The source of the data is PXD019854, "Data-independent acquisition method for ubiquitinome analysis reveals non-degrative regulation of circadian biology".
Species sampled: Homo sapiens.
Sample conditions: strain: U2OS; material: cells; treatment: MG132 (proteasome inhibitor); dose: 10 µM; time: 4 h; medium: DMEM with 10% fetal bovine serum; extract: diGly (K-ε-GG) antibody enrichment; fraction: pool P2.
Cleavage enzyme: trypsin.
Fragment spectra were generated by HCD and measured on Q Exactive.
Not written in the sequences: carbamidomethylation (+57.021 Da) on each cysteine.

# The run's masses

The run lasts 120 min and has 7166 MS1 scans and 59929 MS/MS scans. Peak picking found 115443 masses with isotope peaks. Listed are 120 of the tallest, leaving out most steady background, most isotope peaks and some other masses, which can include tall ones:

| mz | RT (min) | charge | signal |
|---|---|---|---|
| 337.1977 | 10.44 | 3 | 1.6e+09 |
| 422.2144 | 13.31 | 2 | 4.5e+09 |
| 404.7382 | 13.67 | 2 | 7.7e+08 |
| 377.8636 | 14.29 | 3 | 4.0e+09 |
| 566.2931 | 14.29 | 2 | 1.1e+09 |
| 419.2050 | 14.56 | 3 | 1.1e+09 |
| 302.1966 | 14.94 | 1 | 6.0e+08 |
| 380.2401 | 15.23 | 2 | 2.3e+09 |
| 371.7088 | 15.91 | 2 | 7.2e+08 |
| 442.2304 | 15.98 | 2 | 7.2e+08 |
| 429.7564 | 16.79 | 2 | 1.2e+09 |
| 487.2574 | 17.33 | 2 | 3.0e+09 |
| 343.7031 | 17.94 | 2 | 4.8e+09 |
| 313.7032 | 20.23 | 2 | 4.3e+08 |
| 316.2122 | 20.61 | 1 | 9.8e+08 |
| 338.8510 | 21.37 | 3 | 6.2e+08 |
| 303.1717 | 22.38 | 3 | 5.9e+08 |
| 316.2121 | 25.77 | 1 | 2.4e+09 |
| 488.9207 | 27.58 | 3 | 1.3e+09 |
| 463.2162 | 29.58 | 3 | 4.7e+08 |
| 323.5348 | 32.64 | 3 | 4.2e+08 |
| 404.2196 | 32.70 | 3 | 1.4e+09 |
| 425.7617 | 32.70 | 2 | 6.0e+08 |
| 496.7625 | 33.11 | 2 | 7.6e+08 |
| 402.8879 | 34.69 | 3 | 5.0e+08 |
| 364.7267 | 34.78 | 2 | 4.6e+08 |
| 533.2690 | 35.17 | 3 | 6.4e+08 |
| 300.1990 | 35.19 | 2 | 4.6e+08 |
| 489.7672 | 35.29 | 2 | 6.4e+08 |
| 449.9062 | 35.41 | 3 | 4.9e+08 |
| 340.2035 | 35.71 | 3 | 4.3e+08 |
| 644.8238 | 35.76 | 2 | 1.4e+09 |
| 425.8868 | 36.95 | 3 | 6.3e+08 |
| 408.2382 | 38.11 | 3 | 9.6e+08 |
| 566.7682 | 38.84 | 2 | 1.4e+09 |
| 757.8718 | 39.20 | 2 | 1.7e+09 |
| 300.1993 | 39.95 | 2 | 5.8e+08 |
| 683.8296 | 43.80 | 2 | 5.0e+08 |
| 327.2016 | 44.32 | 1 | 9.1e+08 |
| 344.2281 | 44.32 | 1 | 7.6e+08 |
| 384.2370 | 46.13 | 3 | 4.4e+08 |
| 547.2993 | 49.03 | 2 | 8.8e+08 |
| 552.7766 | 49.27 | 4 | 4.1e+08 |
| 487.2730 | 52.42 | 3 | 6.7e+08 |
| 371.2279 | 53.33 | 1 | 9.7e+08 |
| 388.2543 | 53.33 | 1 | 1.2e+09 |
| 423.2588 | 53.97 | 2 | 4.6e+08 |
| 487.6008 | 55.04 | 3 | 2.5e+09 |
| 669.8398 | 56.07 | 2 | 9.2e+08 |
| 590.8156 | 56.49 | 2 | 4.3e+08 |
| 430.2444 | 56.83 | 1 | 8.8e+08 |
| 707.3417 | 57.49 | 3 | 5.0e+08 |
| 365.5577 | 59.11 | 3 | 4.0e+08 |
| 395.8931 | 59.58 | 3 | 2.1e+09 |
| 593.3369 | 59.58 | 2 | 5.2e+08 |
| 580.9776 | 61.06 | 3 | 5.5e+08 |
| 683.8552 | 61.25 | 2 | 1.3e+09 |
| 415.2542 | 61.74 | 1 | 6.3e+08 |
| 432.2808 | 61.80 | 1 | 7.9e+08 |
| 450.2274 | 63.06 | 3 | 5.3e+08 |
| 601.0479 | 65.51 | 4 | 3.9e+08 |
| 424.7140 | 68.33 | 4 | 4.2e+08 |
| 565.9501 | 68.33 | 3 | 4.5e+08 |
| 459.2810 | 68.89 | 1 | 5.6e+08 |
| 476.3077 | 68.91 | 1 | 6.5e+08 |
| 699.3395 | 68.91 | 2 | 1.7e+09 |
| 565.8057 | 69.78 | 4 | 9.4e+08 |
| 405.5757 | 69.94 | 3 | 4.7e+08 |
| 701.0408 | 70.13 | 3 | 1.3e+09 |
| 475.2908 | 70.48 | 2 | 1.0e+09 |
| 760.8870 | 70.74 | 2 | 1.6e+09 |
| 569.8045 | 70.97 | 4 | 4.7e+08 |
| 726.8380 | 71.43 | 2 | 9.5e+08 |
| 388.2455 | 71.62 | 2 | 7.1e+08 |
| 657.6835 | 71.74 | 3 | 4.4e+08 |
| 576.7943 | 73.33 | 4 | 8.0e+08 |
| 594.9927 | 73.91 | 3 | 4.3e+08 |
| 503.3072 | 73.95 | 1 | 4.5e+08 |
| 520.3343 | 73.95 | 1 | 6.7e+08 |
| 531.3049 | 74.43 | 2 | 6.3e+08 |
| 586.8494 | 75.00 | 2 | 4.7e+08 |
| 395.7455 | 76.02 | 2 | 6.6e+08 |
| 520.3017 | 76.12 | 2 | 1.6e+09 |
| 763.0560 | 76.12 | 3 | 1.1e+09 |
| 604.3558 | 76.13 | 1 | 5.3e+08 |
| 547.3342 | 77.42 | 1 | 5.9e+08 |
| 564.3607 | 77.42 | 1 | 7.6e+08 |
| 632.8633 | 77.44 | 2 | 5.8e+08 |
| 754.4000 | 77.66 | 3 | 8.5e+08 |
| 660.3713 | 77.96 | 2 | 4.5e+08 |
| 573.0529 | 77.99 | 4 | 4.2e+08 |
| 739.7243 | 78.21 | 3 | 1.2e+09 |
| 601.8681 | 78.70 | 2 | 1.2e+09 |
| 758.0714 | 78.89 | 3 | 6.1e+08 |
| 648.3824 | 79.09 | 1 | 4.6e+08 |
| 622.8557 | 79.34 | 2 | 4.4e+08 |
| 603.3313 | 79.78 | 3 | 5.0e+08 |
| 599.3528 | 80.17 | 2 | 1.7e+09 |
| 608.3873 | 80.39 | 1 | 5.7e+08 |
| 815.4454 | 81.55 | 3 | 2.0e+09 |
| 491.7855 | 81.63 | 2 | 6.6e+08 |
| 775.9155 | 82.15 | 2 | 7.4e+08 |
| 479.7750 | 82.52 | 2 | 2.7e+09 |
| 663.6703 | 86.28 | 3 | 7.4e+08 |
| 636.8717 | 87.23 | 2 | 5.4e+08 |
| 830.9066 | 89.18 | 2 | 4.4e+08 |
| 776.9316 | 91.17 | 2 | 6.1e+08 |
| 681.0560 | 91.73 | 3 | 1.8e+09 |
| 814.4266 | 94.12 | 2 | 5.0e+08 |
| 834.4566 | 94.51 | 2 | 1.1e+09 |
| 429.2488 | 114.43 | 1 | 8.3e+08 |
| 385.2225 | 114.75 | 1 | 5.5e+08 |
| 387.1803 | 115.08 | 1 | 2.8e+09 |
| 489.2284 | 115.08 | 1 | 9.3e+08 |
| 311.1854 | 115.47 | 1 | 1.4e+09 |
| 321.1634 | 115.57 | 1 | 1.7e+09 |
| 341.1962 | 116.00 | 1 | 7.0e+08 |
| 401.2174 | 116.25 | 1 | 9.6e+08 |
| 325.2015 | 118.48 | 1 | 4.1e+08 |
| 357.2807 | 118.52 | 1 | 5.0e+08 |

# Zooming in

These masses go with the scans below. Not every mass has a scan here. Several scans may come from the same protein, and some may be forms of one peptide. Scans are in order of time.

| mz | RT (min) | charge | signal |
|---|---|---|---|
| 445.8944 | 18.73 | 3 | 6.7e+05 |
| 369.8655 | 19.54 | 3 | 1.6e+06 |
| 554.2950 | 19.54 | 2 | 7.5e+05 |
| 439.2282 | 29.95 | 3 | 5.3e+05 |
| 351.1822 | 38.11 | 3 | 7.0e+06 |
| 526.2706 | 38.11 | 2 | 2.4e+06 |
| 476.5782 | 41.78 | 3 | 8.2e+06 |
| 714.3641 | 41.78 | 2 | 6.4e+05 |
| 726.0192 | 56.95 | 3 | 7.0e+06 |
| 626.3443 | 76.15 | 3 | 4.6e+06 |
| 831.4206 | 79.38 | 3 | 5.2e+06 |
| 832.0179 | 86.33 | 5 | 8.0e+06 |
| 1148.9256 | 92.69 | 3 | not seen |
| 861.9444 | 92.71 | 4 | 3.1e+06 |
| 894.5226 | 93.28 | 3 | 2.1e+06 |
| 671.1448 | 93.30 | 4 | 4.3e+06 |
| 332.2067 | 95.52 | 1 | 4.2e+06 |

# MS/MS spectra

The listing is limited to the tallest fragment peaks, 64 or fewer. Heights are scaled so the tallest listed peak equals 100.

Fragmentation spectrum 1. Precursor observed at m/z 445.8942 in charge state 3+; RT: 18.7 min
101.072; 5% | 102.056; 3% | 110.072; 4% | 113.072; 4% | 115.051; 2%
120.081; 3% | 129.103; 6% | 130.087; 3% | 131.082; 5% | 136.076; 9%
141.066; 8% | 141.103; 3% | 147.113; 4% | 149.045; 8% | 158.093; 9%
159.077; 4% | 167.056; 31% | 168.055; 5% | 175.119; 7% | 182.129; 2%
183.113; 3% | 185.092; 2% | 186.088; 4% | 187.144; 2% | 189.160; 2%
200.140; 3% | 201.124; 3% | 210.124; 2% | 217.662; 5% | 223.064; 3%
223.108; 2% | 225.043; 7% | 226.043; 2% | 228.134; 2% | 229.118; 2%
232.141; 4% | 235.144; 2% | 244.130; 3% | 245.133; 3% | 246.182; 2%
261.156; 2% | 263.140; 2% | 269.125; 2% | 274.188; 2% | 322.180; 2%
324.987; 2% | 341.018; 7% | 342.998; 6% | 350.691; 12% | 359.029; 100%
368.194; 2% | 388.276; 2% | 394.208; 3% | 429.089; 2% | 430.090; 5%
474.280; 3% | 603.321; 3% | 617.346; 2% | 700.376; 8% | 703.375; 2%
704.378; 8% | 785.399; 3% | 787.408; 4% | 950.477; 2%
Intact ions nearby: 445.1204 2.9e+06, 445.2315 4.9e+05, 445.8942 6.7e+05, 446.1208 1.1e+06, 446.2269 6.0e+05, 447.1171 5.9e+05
Candidate: GTQVYSPEK[GG]GR (prob. 0.99)
Matched peaks: y1 175.119, y2 232.141, y3 474.280, y4 603.321, y5 700.376, y5++ 350.691, y6 787.408, y6++ 394.208, y7 950.477, b2 159.077, y1-NH3 158.093, b2-H2O 141.066, b3-H2O 269.125, b4-H2O 368.194, a2 131.082, Imm-Q 101.072, Imm-E 102.056, Imm-Y 136.076

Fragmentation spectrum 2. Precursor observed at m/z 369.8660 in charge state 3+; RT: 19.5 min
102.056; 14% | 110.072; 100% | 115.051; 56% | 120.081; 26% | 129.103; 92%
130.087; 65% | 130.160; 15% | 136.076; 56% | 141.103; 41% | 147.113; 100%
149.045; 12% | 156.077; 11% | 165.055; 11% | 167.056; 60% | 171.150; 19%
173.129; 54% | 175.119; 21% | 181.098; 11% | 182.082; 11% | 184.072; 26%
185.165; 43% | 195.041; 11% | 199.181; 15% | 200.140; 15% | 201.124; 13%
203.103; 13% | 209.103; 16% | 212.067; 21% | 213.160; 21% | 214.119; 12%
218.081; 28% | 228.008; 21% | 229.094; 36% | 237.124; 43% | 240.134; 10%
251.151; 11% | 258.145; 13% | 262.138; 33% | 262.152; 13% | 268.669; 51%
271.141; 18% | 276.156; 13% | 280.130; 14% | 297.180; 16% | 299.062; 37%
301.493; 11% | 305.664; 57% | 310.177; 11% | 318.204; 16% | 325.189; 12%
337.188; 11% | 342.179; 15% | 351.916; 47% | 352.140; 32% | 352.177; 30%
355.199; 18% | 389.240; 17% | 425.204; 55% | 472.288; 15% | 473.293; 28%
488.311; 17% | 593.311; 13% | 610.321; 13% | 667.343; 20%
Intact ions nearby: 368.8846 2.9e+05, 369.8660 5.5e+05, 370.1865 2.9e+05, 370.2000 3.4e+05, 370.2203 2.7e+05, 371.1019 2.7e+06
Candidate: NNLVK[GG]YDK (prob. 0.99)
Matched peaks: y1 147.113, y2 262.138, y3 425.204, y4 667.343, b2 229.094, b3 342.179, y1-H2O 129.103, y1-NH3 130.087, b2-NH3 212.067, Imm-Y 136.076

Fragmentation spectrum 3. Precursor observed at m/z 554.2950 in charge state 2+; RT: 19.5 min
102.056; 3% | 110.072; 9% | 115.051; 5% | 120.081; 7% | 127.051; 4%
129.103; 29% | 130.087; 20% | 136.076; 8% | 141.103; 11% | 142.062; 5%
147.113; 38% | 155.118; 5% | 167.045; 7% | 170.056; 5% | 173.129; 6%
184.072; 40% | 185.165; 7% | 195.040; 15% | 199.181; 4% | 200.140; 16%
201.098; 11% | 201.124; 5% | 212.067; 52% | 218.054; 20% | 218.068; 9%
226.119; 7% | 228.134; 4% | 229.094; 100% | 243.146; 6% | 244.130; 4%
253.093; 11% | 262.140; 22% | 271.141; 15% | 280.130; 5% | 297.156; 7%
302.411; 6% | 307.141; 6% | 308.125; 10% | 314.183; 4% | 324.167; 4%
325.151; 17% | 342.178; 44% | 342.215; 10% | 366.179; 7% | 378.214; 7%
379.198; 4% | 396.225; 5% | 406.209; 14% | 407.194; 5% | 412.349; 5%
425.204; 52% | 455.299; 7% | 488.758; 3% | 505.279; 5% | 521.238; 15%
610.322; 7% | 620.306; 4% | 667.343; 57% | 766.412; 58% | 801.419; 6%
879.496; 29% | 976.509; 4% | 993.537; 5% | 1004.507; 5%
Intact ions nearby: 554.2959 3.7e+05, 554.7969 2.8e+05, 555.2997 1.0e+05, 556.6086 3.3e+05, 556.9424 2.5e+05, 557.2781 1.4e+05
Same neutral mass as scan 2, in a different charge state and at about the same time. The peaks in common include that scan's b2, b3, y1, y2, y3 and y4.
Candidate: NNLVK[GG]YDK (prob. 0.99)
Matched peaks: y1 147.113, y2 262.140, y3 425.204, y4 667.343, y5 766.412, y6 879.496, y7 993.537, b2 229.094, b3 342.178, y1-H2O 129.103, y1-NH3 130.087, y2-H2O 244.130, y3-H2O 407.194, y7-NH3 976.509, y7-NH3++ 488.758, b2-NH3 212.067, b3-H2O 324.167, b3-NH3 325.151, a2 201.098, a3 314.183, NL-CO internal 200.140, NL internal 228.134, VK[GG] internal 342.215, K[GG]Y-CO internal 378.214, K[GG]Y internal 406.209, LVK[GG] internal 455.299, VK[GG]Y internal 505.279, K[GG]YD internal 521.238, VK[GG]YD internal 620.306, Imm-Y 136.076

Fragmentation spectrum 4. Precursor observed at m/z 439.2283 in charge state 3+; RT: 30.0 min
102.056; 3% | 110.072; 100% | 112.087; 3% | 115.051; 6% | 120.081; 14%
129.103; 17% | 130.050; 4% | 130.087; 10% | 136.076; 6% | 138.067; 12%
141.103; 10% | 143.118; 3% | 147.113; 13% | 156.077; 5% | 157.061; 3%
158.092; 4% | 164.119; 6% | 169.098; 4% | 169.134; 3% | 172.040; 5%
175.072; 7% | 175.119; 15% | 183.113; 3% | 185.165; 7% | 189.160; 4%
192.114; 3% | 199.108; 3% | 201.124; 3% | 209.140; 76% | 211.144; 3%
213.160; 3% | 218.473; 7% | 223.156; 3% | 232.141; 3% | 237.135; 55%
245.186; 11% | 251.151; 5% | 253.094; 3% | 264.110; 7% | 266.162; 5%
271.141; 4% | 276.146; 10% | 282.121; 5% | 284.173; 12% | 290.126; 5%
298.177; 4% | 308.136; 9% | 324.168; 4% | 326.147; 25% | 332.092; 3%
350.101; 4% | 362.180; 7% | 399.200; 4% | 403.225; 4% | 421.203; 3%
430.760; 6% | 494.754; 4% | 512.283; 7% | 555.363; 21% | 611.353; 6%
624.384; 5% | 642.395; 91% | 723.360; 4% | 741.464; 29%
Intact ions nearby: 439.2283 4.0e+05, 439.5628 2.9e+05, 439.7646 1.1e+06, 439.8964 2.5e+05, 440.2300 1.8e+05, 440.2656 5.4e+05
Candidate: DSM[Oxidation]LK[GG]VLDHK (prob. 0.99)
Matched peaks: y1 147.113, y2 284.173, y3 399.200, y4 512.283, y5 611.353, b3 350.101, y1-H2O 129.103, y1-NH3 130.087, y2-H2O 266.162, b3-H2O 332.092, a2 175.072, Imm-H 110.072
Likely co-fragmented peptide: HVSPLIGR, charge 2, m/z 439.76; its peaks: y1 175.119, y2 232.141, b2 237.135, b3 324.168, y5 555.363, y6 642.395, y7 741.464

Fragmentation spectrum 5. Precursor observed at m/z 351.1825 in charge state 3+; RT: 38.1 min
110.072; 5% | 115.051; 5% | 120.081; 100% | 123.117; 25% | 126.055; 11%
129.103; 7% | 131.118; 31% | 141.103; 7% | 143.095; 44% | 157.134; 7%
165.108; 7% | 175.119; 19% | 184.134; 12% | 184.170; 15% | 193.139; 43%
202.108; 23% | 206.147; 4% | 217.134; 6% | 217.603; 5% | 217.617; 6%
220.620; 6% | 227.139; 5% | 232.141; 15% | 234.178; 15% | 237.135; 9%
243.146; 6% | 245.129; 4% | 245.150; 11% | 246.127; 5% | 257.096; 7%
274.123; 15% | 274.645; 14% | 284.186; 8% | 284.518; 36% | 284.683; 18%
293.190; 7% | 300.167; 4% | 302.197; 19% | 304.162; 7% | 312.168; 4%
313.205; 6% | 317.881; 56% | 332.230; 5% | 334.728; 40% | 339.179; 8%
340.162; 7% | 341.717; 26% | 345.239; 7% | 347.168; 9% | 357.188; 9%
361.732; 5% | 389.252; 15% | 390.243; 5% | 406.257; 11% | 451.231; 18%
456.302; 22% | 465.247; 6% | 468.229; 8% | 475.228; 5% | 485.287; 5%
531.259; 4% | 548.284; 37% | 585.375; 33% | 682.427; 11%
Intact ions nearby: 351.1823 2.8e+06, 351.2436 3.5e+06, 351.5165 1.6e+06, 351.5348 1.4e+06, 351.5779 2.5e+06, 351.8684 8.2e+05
Candidate: K[GG]NFPFER (prob. 0.99)
Matched peaks: y1 175.119, y2 304.162, y3 451.231, y4 548.284, y4++ 274.645, b2 357.188, y3-NH3++ 217.603, y4-NH3 531.259, b2-H2O 339.179, b2-NH3 340.162, Imm-F 120.081

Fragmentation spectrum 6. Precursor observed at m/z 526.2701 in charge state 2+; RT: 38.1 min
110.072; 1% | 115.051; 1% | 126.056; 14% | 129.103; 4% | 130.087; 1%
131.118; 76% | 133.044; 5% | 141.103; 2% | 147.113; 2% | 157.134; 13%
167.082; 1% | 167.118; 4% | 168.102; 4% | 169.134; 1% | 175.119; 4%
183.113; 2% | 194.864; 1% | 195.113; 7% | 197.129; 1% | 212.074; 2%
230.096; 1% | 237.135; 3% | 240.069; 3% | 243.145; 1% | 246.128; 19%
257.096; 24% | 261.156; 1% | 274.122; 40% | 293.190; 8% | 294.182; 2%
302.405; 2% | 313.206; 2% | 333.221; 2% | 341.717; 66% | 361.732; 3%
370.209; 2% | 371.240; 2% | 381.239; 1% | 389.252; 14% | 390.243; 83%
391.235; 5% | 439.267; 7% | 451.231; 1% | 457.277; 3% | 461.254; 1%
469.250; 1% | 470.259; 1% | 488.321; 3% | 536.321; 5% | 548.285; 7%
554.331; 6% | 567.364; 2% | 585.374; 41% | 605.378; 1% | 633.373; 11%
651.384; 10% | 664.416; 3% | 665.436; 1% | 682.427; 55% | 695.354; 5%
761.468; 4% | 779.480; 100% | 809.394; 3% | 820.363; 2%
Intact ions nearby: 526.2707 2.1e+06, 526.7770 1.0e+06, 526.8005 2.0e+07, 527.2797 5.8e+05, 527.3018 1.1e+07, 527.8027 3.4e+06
The same neutral mass as scan 5, in a different charge state and at about the same time. The peaks in common include that scan's y1, y3 and y4.
Candidate: K[GG]NFPFER (prob. 0.90)
Matched peaks: y1 175.119, y3 451.231, y4 548.285, y5 695.354, y6 809.394

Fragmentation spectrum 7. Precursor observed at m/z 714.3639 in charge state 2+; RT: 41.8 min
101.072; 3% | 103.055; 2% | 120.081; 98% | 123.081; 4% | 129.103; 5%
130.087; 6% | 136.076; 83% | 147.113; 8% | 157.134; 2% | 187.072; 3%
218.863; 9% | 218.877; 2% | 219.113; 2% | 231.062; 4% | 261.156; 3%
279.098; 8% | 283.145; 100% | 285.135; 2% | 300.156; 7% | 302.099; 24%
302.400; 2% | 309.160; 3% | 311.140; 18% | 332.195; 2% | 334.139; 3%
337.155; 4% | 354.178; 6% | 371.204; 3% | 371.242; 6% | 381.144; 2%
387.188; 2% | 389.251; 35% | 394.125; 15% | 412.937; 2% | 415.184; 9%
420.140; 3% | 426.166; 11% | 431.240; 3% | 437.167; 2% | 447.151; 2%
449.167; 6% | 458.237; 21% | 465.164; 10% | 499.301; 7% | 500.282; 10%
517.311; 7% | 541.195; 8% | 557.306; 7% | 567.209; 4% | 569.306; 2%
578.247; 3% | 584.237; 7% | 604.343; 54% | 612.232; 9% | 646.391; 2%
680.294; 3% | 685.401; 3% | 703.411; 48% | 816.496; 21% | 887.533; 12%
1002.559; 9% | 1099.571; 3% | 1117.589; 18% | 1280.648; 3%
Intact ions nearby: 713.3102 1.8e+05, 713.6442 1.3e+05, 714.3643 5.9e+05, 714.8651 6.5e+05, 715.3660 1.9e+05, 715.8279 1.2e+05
Candidate: FYDDAIVSQK[GG]K (prob. 0.99)
Matched peaks: y1 147.113, y2 389.251, y3 517.311, y4 604.343, y5 703.411, y6 816.496, y7 887.533, y8 1002.559, y9 1117.589, y10 1280.648, b2 311.140, b3 426.166, b4 541.195, b5 612.232, y1-H2O 129.103, y1-NH3 130.087, y2-H2O 371.242, y3-H2O 499.301, y3-NH3 500.282, y5-H2O 685.401, y9-H2O 1099.571, a2 283.145, a5 584.237, DA internal 187.072, DD internal 231.062, YD internal 279.098, DAI internal 300.156, DDA internal 302.099, QK[GG] internal 371.204, YDD internal 394.125, DDAI internal 415.184, SQK[GG] internal 458.237, YDDA internal 465.164, VSQK[GG] internal 557.306, Imm-Q 101.072, Imm-F 120.081, Imm-Y 136.076

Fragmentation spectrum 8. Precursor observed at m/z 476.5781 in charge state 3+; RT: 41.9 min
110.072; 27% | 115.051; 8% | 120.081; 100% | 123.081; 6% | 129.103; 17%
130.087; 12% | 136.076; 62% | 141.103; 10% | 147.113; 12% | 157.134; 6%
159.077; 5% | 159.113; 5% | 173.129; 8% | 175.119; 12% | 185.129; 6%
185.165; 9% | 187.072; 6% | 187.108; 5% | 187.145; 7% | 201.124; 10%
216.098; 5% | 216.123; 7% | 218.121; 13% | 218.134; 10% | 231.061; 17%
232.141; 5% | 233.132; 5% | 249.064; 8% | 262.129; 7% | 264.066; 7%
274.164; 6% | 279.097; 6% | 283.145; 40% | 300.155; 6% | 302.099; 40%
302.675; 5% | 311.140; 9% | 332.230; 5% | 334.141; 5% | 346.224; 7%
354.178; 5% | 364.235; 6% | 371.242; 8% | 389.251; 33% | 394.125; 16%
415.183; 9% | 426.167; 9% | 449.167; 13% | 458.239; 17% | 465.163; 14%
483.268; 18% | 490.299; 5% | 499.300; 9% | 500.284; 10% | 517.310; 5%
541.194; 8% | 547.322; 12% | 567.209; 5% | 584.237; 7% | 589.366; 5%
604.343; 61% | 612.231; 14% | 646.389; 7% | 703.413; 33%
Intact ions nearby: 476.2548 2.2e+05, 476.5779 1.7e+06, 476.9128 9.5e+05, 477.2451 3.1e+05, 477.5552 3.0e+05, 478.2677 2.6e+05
Same neutral mass as scan 7, at another charge and at about the same time. Recurring here: scan 7's b3, b4, b5, y1, y2, y3, y4 and y5.
Candidate: FYDDAIVSQK[GG]K (prob. 0.99)
Matched peaks: y1 147.113, y2 389.251, y3 517.310, y4 604.343, y4++ 302.675, y5 703.413, b2 311.140, b3 426.167, b4 541.194, b5 612.231, y1-H2O 129.103, y1-NH3 130.087, y2-H2O 371.242, y3-H2O 499.300, y3-NH3 500.284, a2 283.145, a5 584.237, AI-CO internal 157.134, DA-CO internal 159.077, VS-CO internal 159.113, AI internal 185.129, DA internal 187.072, VS internal 187.108, SQ internal 216.098, DD internal 231.061, YD internal 279.097, DAI internal 300.155, DDA internal 302.099, YDD internal 394.125, DDAI internal 415.183, SQK[GG] internal 458.239, YDDA internal 465.163, Imm-F 120.081, Imm-Y 136.076

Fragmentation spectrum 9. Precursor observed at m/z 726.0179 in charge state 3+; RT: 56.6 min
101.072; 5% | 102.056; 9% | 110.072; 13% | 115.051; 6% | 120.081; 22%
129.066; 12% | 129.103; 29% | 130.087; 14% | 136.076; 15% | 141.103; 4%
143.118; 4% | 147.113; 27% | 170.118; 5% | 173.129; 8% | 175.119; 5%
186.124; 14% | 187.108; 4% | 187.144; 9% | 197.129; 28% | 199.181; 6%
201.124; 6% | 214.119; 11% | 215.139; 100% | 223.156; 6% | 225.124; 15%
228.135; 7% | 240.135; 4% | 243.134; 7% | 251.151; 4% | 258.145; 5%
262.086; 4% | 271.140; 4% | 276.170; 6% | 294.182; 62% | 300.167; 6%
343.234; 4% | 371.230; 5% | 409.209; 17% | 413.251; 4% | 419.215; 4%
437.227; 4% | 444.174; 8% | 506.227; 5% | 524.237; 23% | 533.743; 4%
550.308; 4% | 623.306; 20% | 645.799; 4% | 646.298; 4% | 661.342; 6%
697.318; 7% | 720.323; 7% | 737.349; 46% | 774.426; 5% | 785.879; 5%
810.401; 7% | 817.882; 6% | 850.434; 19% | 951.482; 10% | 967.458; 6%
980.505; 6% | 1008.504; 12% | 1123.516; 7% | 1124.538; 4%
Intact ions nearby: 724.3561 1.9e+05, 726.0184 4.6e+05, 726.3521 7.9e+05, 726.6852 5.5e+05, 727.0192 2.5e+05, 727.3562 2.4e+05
Candidate: EIGK[GG]HINM[Oxidation]DGTINVDDFK (prob. 0.99)
Matched peaks: y1 147.113, y2 294.182, y3 409.209, y4 524.237, y5 623.306, y6 737.349, y7 850.434, y8 951.482, y9 1008.504, y14++ 817.882, y16++ 967.458, b2 243.134, y1-H2O 129.103, y1-NH3 130.087, y2-H2O 276.170, y4-H2O 506.227, y6-NH3 720.323, y14-CH4SO++ 785.879, b2-H2O 225.124, b5-H2O 661.342, b6-H2O 774.426, a1 102.056, a2 215.139, NV-CO internal 186.124, NV internal 214.119, HI-CO internal 223.156, IN internal 228.135, HI internal 251.151, NM[Oxidation] internal 262.086, GK[GG] internal 300.167, IGK[GG] internal 413.251, GK[GG]H internal 437.227, NVDD internal 444.174, IGK[GG]H internal 550.308, Imm-H 110.072, Imm-F 120.081

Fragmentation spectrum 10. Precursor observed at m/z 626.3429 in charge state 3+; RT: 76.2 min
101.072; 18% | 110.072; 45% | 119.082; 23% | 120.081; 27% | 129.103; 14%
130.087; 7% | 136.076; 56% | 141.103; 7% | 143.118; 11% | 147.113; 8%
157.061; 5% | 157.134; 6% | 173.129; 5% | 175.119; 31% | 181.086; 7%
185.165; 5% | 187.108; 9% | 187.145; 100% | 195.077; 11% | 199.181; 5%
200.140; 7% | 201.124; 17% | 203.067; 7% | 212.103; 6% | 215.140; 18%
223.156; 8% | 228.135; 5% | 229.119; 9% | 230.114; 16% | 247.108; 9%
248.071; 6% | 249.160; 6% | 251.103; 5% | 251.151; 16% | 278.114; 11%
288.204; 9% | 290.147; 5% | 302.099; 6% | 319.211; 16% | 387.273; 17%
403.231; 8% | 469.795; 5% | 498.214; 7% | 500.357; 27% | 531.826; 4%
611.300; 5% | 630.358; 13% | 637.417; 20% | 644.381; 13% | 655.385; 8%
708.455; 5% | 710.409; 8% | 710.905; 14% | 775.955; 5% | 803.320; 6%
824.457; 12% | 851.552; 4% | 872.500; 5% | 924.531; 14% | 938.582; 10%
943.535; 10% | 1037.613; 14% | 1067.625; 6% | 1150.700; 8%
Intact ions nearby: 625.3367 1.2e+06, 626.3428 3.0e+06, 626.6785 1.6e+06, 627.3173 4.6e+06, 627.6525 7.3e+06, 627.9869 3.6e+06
Candidate: TQSCIHLLSEAHLLVR (prob. 0.99)
Matched peaks: y1 175.119, y3 387.273, y4 500.357, y5 637.417, y5++ 319.211, y6 708.455, y8 924.531, y9 1037.613, y10 1150.700, y11++ 644.381, y14++ 824.457, b2 230.114, b2-H2O 212.103, SCIH internal 498.214, Imm-Q 101.072, Imm-H 110.072

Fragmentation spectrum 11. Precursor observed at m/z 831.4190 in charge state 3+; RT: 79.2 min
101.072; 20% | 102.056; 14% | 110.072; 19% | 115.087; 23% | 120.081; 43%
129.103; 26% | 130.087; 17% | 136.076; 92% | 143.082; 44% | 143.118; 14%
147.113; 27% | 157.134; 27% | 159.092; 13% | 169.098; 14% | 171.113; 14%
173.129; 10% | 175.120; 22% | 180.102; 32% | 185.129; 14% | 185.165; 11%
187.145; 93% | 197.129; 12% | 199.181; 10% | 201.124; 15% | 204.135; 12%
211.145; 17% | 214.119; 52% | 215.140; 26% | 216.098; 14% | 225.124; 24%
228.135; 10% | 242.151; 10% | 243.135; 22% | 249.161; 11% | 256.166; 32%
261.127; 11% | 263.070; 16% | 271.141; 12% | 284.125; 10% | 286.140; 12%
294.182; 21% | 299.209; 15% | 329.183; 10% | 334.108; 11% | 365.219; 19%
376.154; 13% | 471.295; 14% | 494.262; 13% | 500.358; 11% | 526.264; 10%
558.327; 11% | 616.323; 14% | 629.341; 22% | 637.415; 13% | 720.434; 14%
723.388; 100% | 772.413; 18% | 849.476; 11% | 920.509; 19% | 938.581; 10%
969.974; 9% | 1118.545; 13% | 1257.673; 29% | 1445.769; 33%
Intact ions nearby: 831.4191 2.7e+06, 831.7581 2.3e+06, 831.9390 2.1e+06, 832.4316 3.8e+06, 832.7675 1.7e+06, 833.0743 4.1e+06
Candidate: AALM[Oxidation]DASQLEPGEK[GG]AELLEAFK isolated at M+1 (prob. 0.90)
Matched peaks: y1 147.113, y2 294.182, y3 365.219, y4 494.262, y6 720.434, y7 849.476, y8 920.509, y12 1445.769, y12++ 723.388, y19++ 1118.545, b2 143.082, b3 256.166, y1-H2O 129.103, y1-NH3 130.087, a2 115.087, EPG internal 284.125, SQL internal 329.183, M[Oxidation]DA internal 334.108, LM[Oxidation]D internal 376.154, PGEK[GG] internal 526.264, Imm-Q 101.072, Imm-E 102.056, Imm-F 120.081

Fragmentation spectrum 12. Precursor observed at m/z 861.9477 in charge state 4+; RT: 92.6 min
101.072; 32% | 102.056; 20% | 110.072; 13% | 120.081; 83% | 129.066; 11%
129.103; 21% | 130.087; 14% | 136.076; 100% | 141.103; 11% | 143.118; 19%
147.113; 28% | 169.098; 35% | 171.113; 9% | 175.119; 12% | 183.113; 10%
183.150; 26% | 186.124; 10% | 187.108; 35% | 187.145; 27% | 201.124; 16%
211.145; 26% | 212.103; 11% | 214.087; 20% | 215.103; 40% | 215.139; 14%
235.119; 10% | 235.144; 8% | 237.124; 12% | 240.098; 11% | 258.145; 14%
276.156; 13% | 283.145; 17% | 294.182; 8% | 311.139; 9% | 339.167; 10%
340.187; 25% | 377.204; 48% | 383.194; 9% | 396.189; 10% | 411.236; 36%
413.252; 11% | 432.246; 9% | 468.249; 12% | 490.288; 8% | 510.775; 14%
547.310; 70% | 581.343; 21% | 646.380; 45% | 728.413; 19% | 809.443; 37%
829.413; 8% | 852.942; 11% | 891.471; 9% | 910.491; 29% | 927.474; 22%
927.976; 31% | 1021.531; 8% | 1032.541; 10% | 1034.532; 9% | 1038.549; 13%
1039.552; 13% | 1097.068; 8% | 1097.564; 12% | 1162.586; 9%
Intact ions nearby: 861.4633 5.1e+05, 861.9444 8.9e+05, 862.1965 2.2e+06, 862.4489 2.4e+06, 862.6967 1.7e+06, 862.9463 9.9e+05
Candidate: VDPAK[GG]GLFYFDNSFRPVPLEQTYVGITEK (prob. 0.99)
Matched peaks: y1 147.113, y2 276.156, y3 377.204, y4 490.288, y5 547.310, y6 646.380, y7 809.443, y8 910.491, y9 1038.549, y18++ 1039.552, y19++ 1097.068, y25+++ 1021.531, b2 215.103, b4 383.194, y1-H2O 129.103, y1-NH3 130.087, y2-H2O 258.145, y9-H2O++ 510.775, a2 187.108, PA-CO internal 141.103, GL-CO internal 143.118, PA internal 169.098, GL internal 171.113, PL-CO internal 183.150, IT-CO internal 187.145, PL internal 211.145, IT internal 215.139, FY-CO internal 283.145, PVP internal 294.182, FY internal 311.139, PLE internal 340.187, PAK[GG] internal 411.236, K[GG]GL internal 413.252, PLEQ internal 468.249, PAK[GG]GL internal 581.343, PAK[GG]GLF internal 728.413, Imm-Q 101.072, Imm-E 102.056, Imm-F 120.081, Imm-Y 136.076, y19++ 13C 1097.564

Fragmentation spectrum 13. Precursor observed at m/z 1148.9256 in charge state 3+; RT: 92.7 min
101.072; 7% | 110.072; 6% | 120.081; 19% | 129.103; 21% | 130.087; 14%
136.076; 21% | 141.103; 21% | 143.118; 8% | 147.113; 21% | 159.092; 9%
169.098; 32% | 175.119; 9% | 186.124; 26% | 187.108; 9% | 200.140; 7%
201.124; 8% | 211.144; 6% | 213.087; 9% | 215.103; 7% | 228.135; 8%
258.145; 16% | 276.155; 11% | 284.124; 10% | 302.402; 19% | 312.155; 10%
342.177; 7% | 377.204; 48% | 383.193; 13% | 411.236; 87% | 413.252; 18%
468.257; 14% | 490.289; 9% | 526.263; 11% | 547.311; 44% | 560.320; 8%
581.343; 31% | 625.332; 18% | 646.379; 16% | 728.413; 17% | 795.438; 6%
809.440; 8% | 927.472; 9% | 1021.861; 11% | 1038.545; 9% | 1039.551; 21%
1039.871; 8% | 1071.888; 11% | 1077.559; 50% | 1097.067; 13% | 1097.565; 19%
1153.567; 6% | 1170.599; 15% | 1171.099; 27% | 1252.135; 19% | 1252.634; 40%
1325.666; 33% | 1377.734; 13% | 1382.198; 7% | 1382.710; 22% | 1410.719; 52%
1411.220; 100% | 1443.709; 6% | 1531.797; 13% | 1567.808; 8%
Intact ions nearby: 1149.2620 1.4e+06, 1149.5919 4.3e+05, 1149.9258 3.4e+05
Same neutral mass as scan 12, at another charge and at about the same time. Recurring here: that scan's y3, y4, y5, y6, y7, y9, y18++ and y19++.
Candidate: VDPAK[GG]GLFYFDNSFRPVPLEQTYVGITEK (prob. 0.99)
Matched peaks: y1 147.113, y2 276.155, y3 377.204, y4 490.289, y5 547.311, y6 646.379, y7 809.440, y9 1038.545, y12 1377.734, y18++ 1039.551, y19++ 1097.067, y20++ 1170.599, y21++ 1252.135, y22++ 1325.666, y23++ 1382.198, y24++ 1410.719, y25++ 1531.797, y27+++ 1077.559, b2 215.103, b3 312.155, b4 383.193, b5 625.332, b7 795.438, b10 1252.634, y1-H2O 129.103, y1-NH3 130.087, y2-H2O 258.145, a2 187.108, PA-CO internal 141.103, PA internal 169.098, PL internal 211.144, DP internal 213.087, DPA internal 284.124, PAK[GG] internal 411.236, K[GG]GL internal 413.252, PAK[GG]G internal 468.257, DPAK[GG] internal 526.263, K[GG]GLF internal 560.320, PAK[GG]GL internal 581.343, PAK[GG]GLF internal 728.413, Imm-Q 101.072, Imm-F 120.081, Imm-Y 136.076, y19++ 13C 1097.565, y20++ 13C 1171.099, y23++ 13C 1382.710, y24++ 13C 1411.220

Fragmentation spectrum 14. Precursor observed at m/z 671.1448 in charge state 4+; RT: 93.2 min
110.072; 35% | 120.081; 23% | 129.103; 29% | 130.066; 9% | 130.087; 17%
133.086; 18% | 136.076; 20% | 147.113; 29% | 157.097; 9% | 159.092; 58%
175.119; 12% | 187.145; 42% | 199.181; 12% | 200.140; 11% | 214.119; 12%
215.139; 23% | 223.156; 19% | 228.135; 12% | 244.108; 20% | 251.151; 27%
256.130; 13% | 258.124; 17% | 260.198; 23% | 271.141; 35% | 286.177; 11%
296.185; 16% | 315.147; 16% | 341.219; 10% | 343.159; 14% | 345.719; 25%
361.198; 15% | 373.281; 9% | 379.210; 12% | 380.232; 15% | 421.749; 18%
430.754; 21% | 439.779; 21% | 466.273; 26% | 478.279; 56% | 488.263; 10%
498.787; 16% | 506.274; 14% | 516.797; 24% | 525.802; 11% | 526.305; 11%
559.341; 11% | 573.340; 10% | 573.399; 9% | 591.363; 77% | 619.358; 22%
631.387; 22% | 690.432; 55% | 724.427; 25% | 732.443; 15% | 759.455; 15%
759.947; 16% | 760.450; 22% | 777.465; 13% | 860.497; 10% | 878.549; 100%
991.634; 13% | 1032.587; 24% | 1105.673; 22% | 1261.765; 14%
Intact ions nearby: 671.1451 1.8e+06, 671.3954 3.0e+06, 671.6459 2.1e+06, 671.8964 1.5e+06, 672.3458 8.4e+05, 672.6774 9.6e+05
Candidate: HIQVLVSTATLAWGVNLPAHTVIIK (prob. 0.99)
Matched peaks: y1 147.113, y2 260.198, y3 373.281, y3++ 187.145, y5 573.399, y8 878.549, y8++ 439.779, y9 991.634, y10 1105.673, y12 1261.765, y12++ 631.387, y13++ 724.427, y14++ 759.947, b2 251.151, b3 379.210, b4 478.279, b5 591.363, b5++ 296.185, b6 690.432, b6++ 345.719, b7 777.465, b10++ 525.802, y1-H2O 129.103, y1-NH3 130.087, b3-H2O 361.198, b7-H2O 759.455, b7-H2O++ 380.232, b8-H2O 860.497, b8-H2O++ 430.754, b9-H2O++ 466.273, b10-H2O 1032.587, b10-H2O++ 516.797, a2 223.156, GV internal 157.097, QV-CO internal 200.140, VN internal 214.119, TL internal 215.139, QV internal 228.135, WG internal 244.108, AW internal 258.124, GVN internal 271.141, ATL internal 286.177, AWG internal 315.147, IQV internal 341.219, PAHTV internal 506.274, PAHTVI internal 619.358, Imm-H 110.072, Imm-W 159.092, b10++ 13C 526.305, y14++ 13C 760.450

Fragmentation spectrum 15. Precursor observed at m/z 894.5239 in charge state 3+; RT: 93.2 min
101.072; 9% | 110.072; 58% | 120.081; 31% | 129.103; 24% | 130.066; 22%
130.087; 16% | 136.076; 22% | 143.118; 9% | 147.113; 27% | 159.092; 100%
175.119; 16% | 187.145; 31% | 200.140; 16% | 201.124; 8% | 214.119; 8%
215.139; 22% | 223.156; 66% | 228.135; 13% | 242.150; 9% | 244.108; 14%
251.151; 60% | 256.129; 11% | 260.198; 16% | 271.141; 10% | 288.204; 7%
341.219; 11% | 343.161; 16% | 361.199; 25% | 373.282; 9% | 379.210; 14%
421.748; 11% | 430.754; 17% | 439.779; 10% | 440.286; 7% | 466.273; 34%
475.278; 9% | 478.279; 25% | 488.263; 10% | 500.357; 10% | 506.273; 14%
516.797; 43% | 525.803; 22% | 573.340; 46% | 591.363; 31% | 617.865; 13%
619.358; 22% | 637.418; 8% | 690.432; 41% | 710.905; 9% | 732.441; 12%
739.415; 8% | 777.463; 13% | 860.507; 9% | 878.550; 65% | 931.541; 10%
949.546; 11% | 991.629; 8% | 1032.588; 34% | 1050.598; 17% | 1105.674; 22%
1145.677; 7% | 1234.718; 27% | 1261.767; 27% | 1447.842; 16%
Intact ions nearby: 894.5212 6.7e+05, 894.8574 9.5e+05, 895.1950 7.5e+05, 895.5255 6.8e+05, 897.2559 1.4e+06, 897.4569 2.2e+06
The same neutral mass as scan 14, at another charge and at about the same time. Shared peaks include that scan's y2, y3, y3++, y8, y8++, y9, y10 and y12.
Candidate: HIQVLVSTATLAWGVNLPAHTVIIK (prob. 0.99)
Matched peaks: y1 147.113, y2 260.198, y3 373.282, y3++ 187.145, y8 878.550, y8++ 439.779, y9 991.629, y10 1105.674, y12 1261.767, y13 1447.842, b2 251.151, b3 379.210, b4 478.279, b5 591.363, b6 690.432, b7 777.463, b9 949.546, b9++ 475.278, b10 1050.598, b10++ 525.803, b12 1234.718, b12++ 617.865, b13++ 710.905, b14++ 739.415, y1-H2O 129.103, y1-NH3 130.087, b3-H2O 361.199, b8-H2O 860.507, b8-H2O++ 430.754, b9-H2O 931.541, b9-H2O++ 466.273, b10-H2O 1032.588, b10-H2O++ 516.797, b11-H2O 1145.677, a2 223.156, QV-CO internal 200.140, TV internal 201.124, VN internal 214.119, TL internal 215.139, QV internal 228.135, IQ internal 242.150, WG internal 244.108, GVN internal 271.141, IQV internal 341.219, QVLV internal 440.286, PAHTV internal 506.273, PAHTVI internal 619.358, Imm-Q 101.072, Imm-H 110.072, Imm-W 159.092

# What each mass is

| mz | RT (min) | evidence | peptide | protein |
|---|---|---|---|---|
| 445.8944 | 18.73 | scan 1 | GTQVYSPEK[GG]GR | SNRNP200 |
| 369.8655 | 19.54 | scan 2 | NNLVK[GG]YDK | SNRNP200 |
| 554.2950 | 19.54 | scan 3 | NNLVK[GG]YDK | SNRNP200 |
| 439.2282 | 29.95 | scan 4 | DSM[Oxidation]LK[GG]VLDHK | SAP130 |
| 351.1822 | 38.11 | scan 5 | K[GG]NFPFER | SNRNP200 |
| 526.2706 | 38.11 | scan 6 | K[GG]NFPFER | SNRNP200 |
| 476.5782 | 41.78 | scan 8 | FYDDAIVSQK[GG]K | SNRNP200 |
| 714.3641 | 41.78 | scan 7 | FYDDAIVSQK[GG]K | SNRNP200 |
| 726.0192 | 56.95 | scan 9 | EIGK[GG]HINM[Oxidation]DGTINVDDFK | SNRNP200 |
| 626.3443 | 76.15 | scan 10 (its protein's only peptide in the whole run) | TQSCIHLLSEAHLLVR | HPS3 (rests on one peptide) |
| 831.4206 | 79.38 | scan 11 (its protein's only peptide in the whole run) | AALM[Oxidation]DASQLEPGEK[GG]AELLEAFK isolated at M+1 | HPS3 (rests on one peptide) |
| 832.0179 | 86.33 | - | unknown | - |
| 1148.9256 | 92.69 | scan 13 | VDPAK[GG]GLFYFDNSFRPVPLEQTYVGITEK | SNRNP200 |
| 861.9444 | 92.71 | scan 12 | VDPAK[GG]GLFYFDNSFRPVPLEQTYVGITEK | SNRNP200 |
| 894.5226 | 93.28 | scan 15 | HIQVLVSTATLAWGVNLPAHTVIIK | SNRNP200 |
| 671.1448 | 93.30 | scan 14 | HIQVLVSTATLAWGVNLPAHTVIIK | SNRNP200 |
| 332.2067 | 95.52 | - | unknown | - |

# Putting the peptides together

- Scans 1, 2, 3, 5, 6, 7, 8, 9, 12, 13, 14 and 15: 7 peptides of U5 small nuclear ribonucleoprotein 200 kDa helicase (SNRNP200, O75643). These scans cover residues 275-285, 520-537, 667-695, 805-840, 967-974 and 1146-1152 of its 2136 residues.
- Scans 10 and 11: 2 peptides of BLOC-2 complex member HPS3 (HPS3, Q969F9). These scans cover residues 515-552 of its 1004 residues.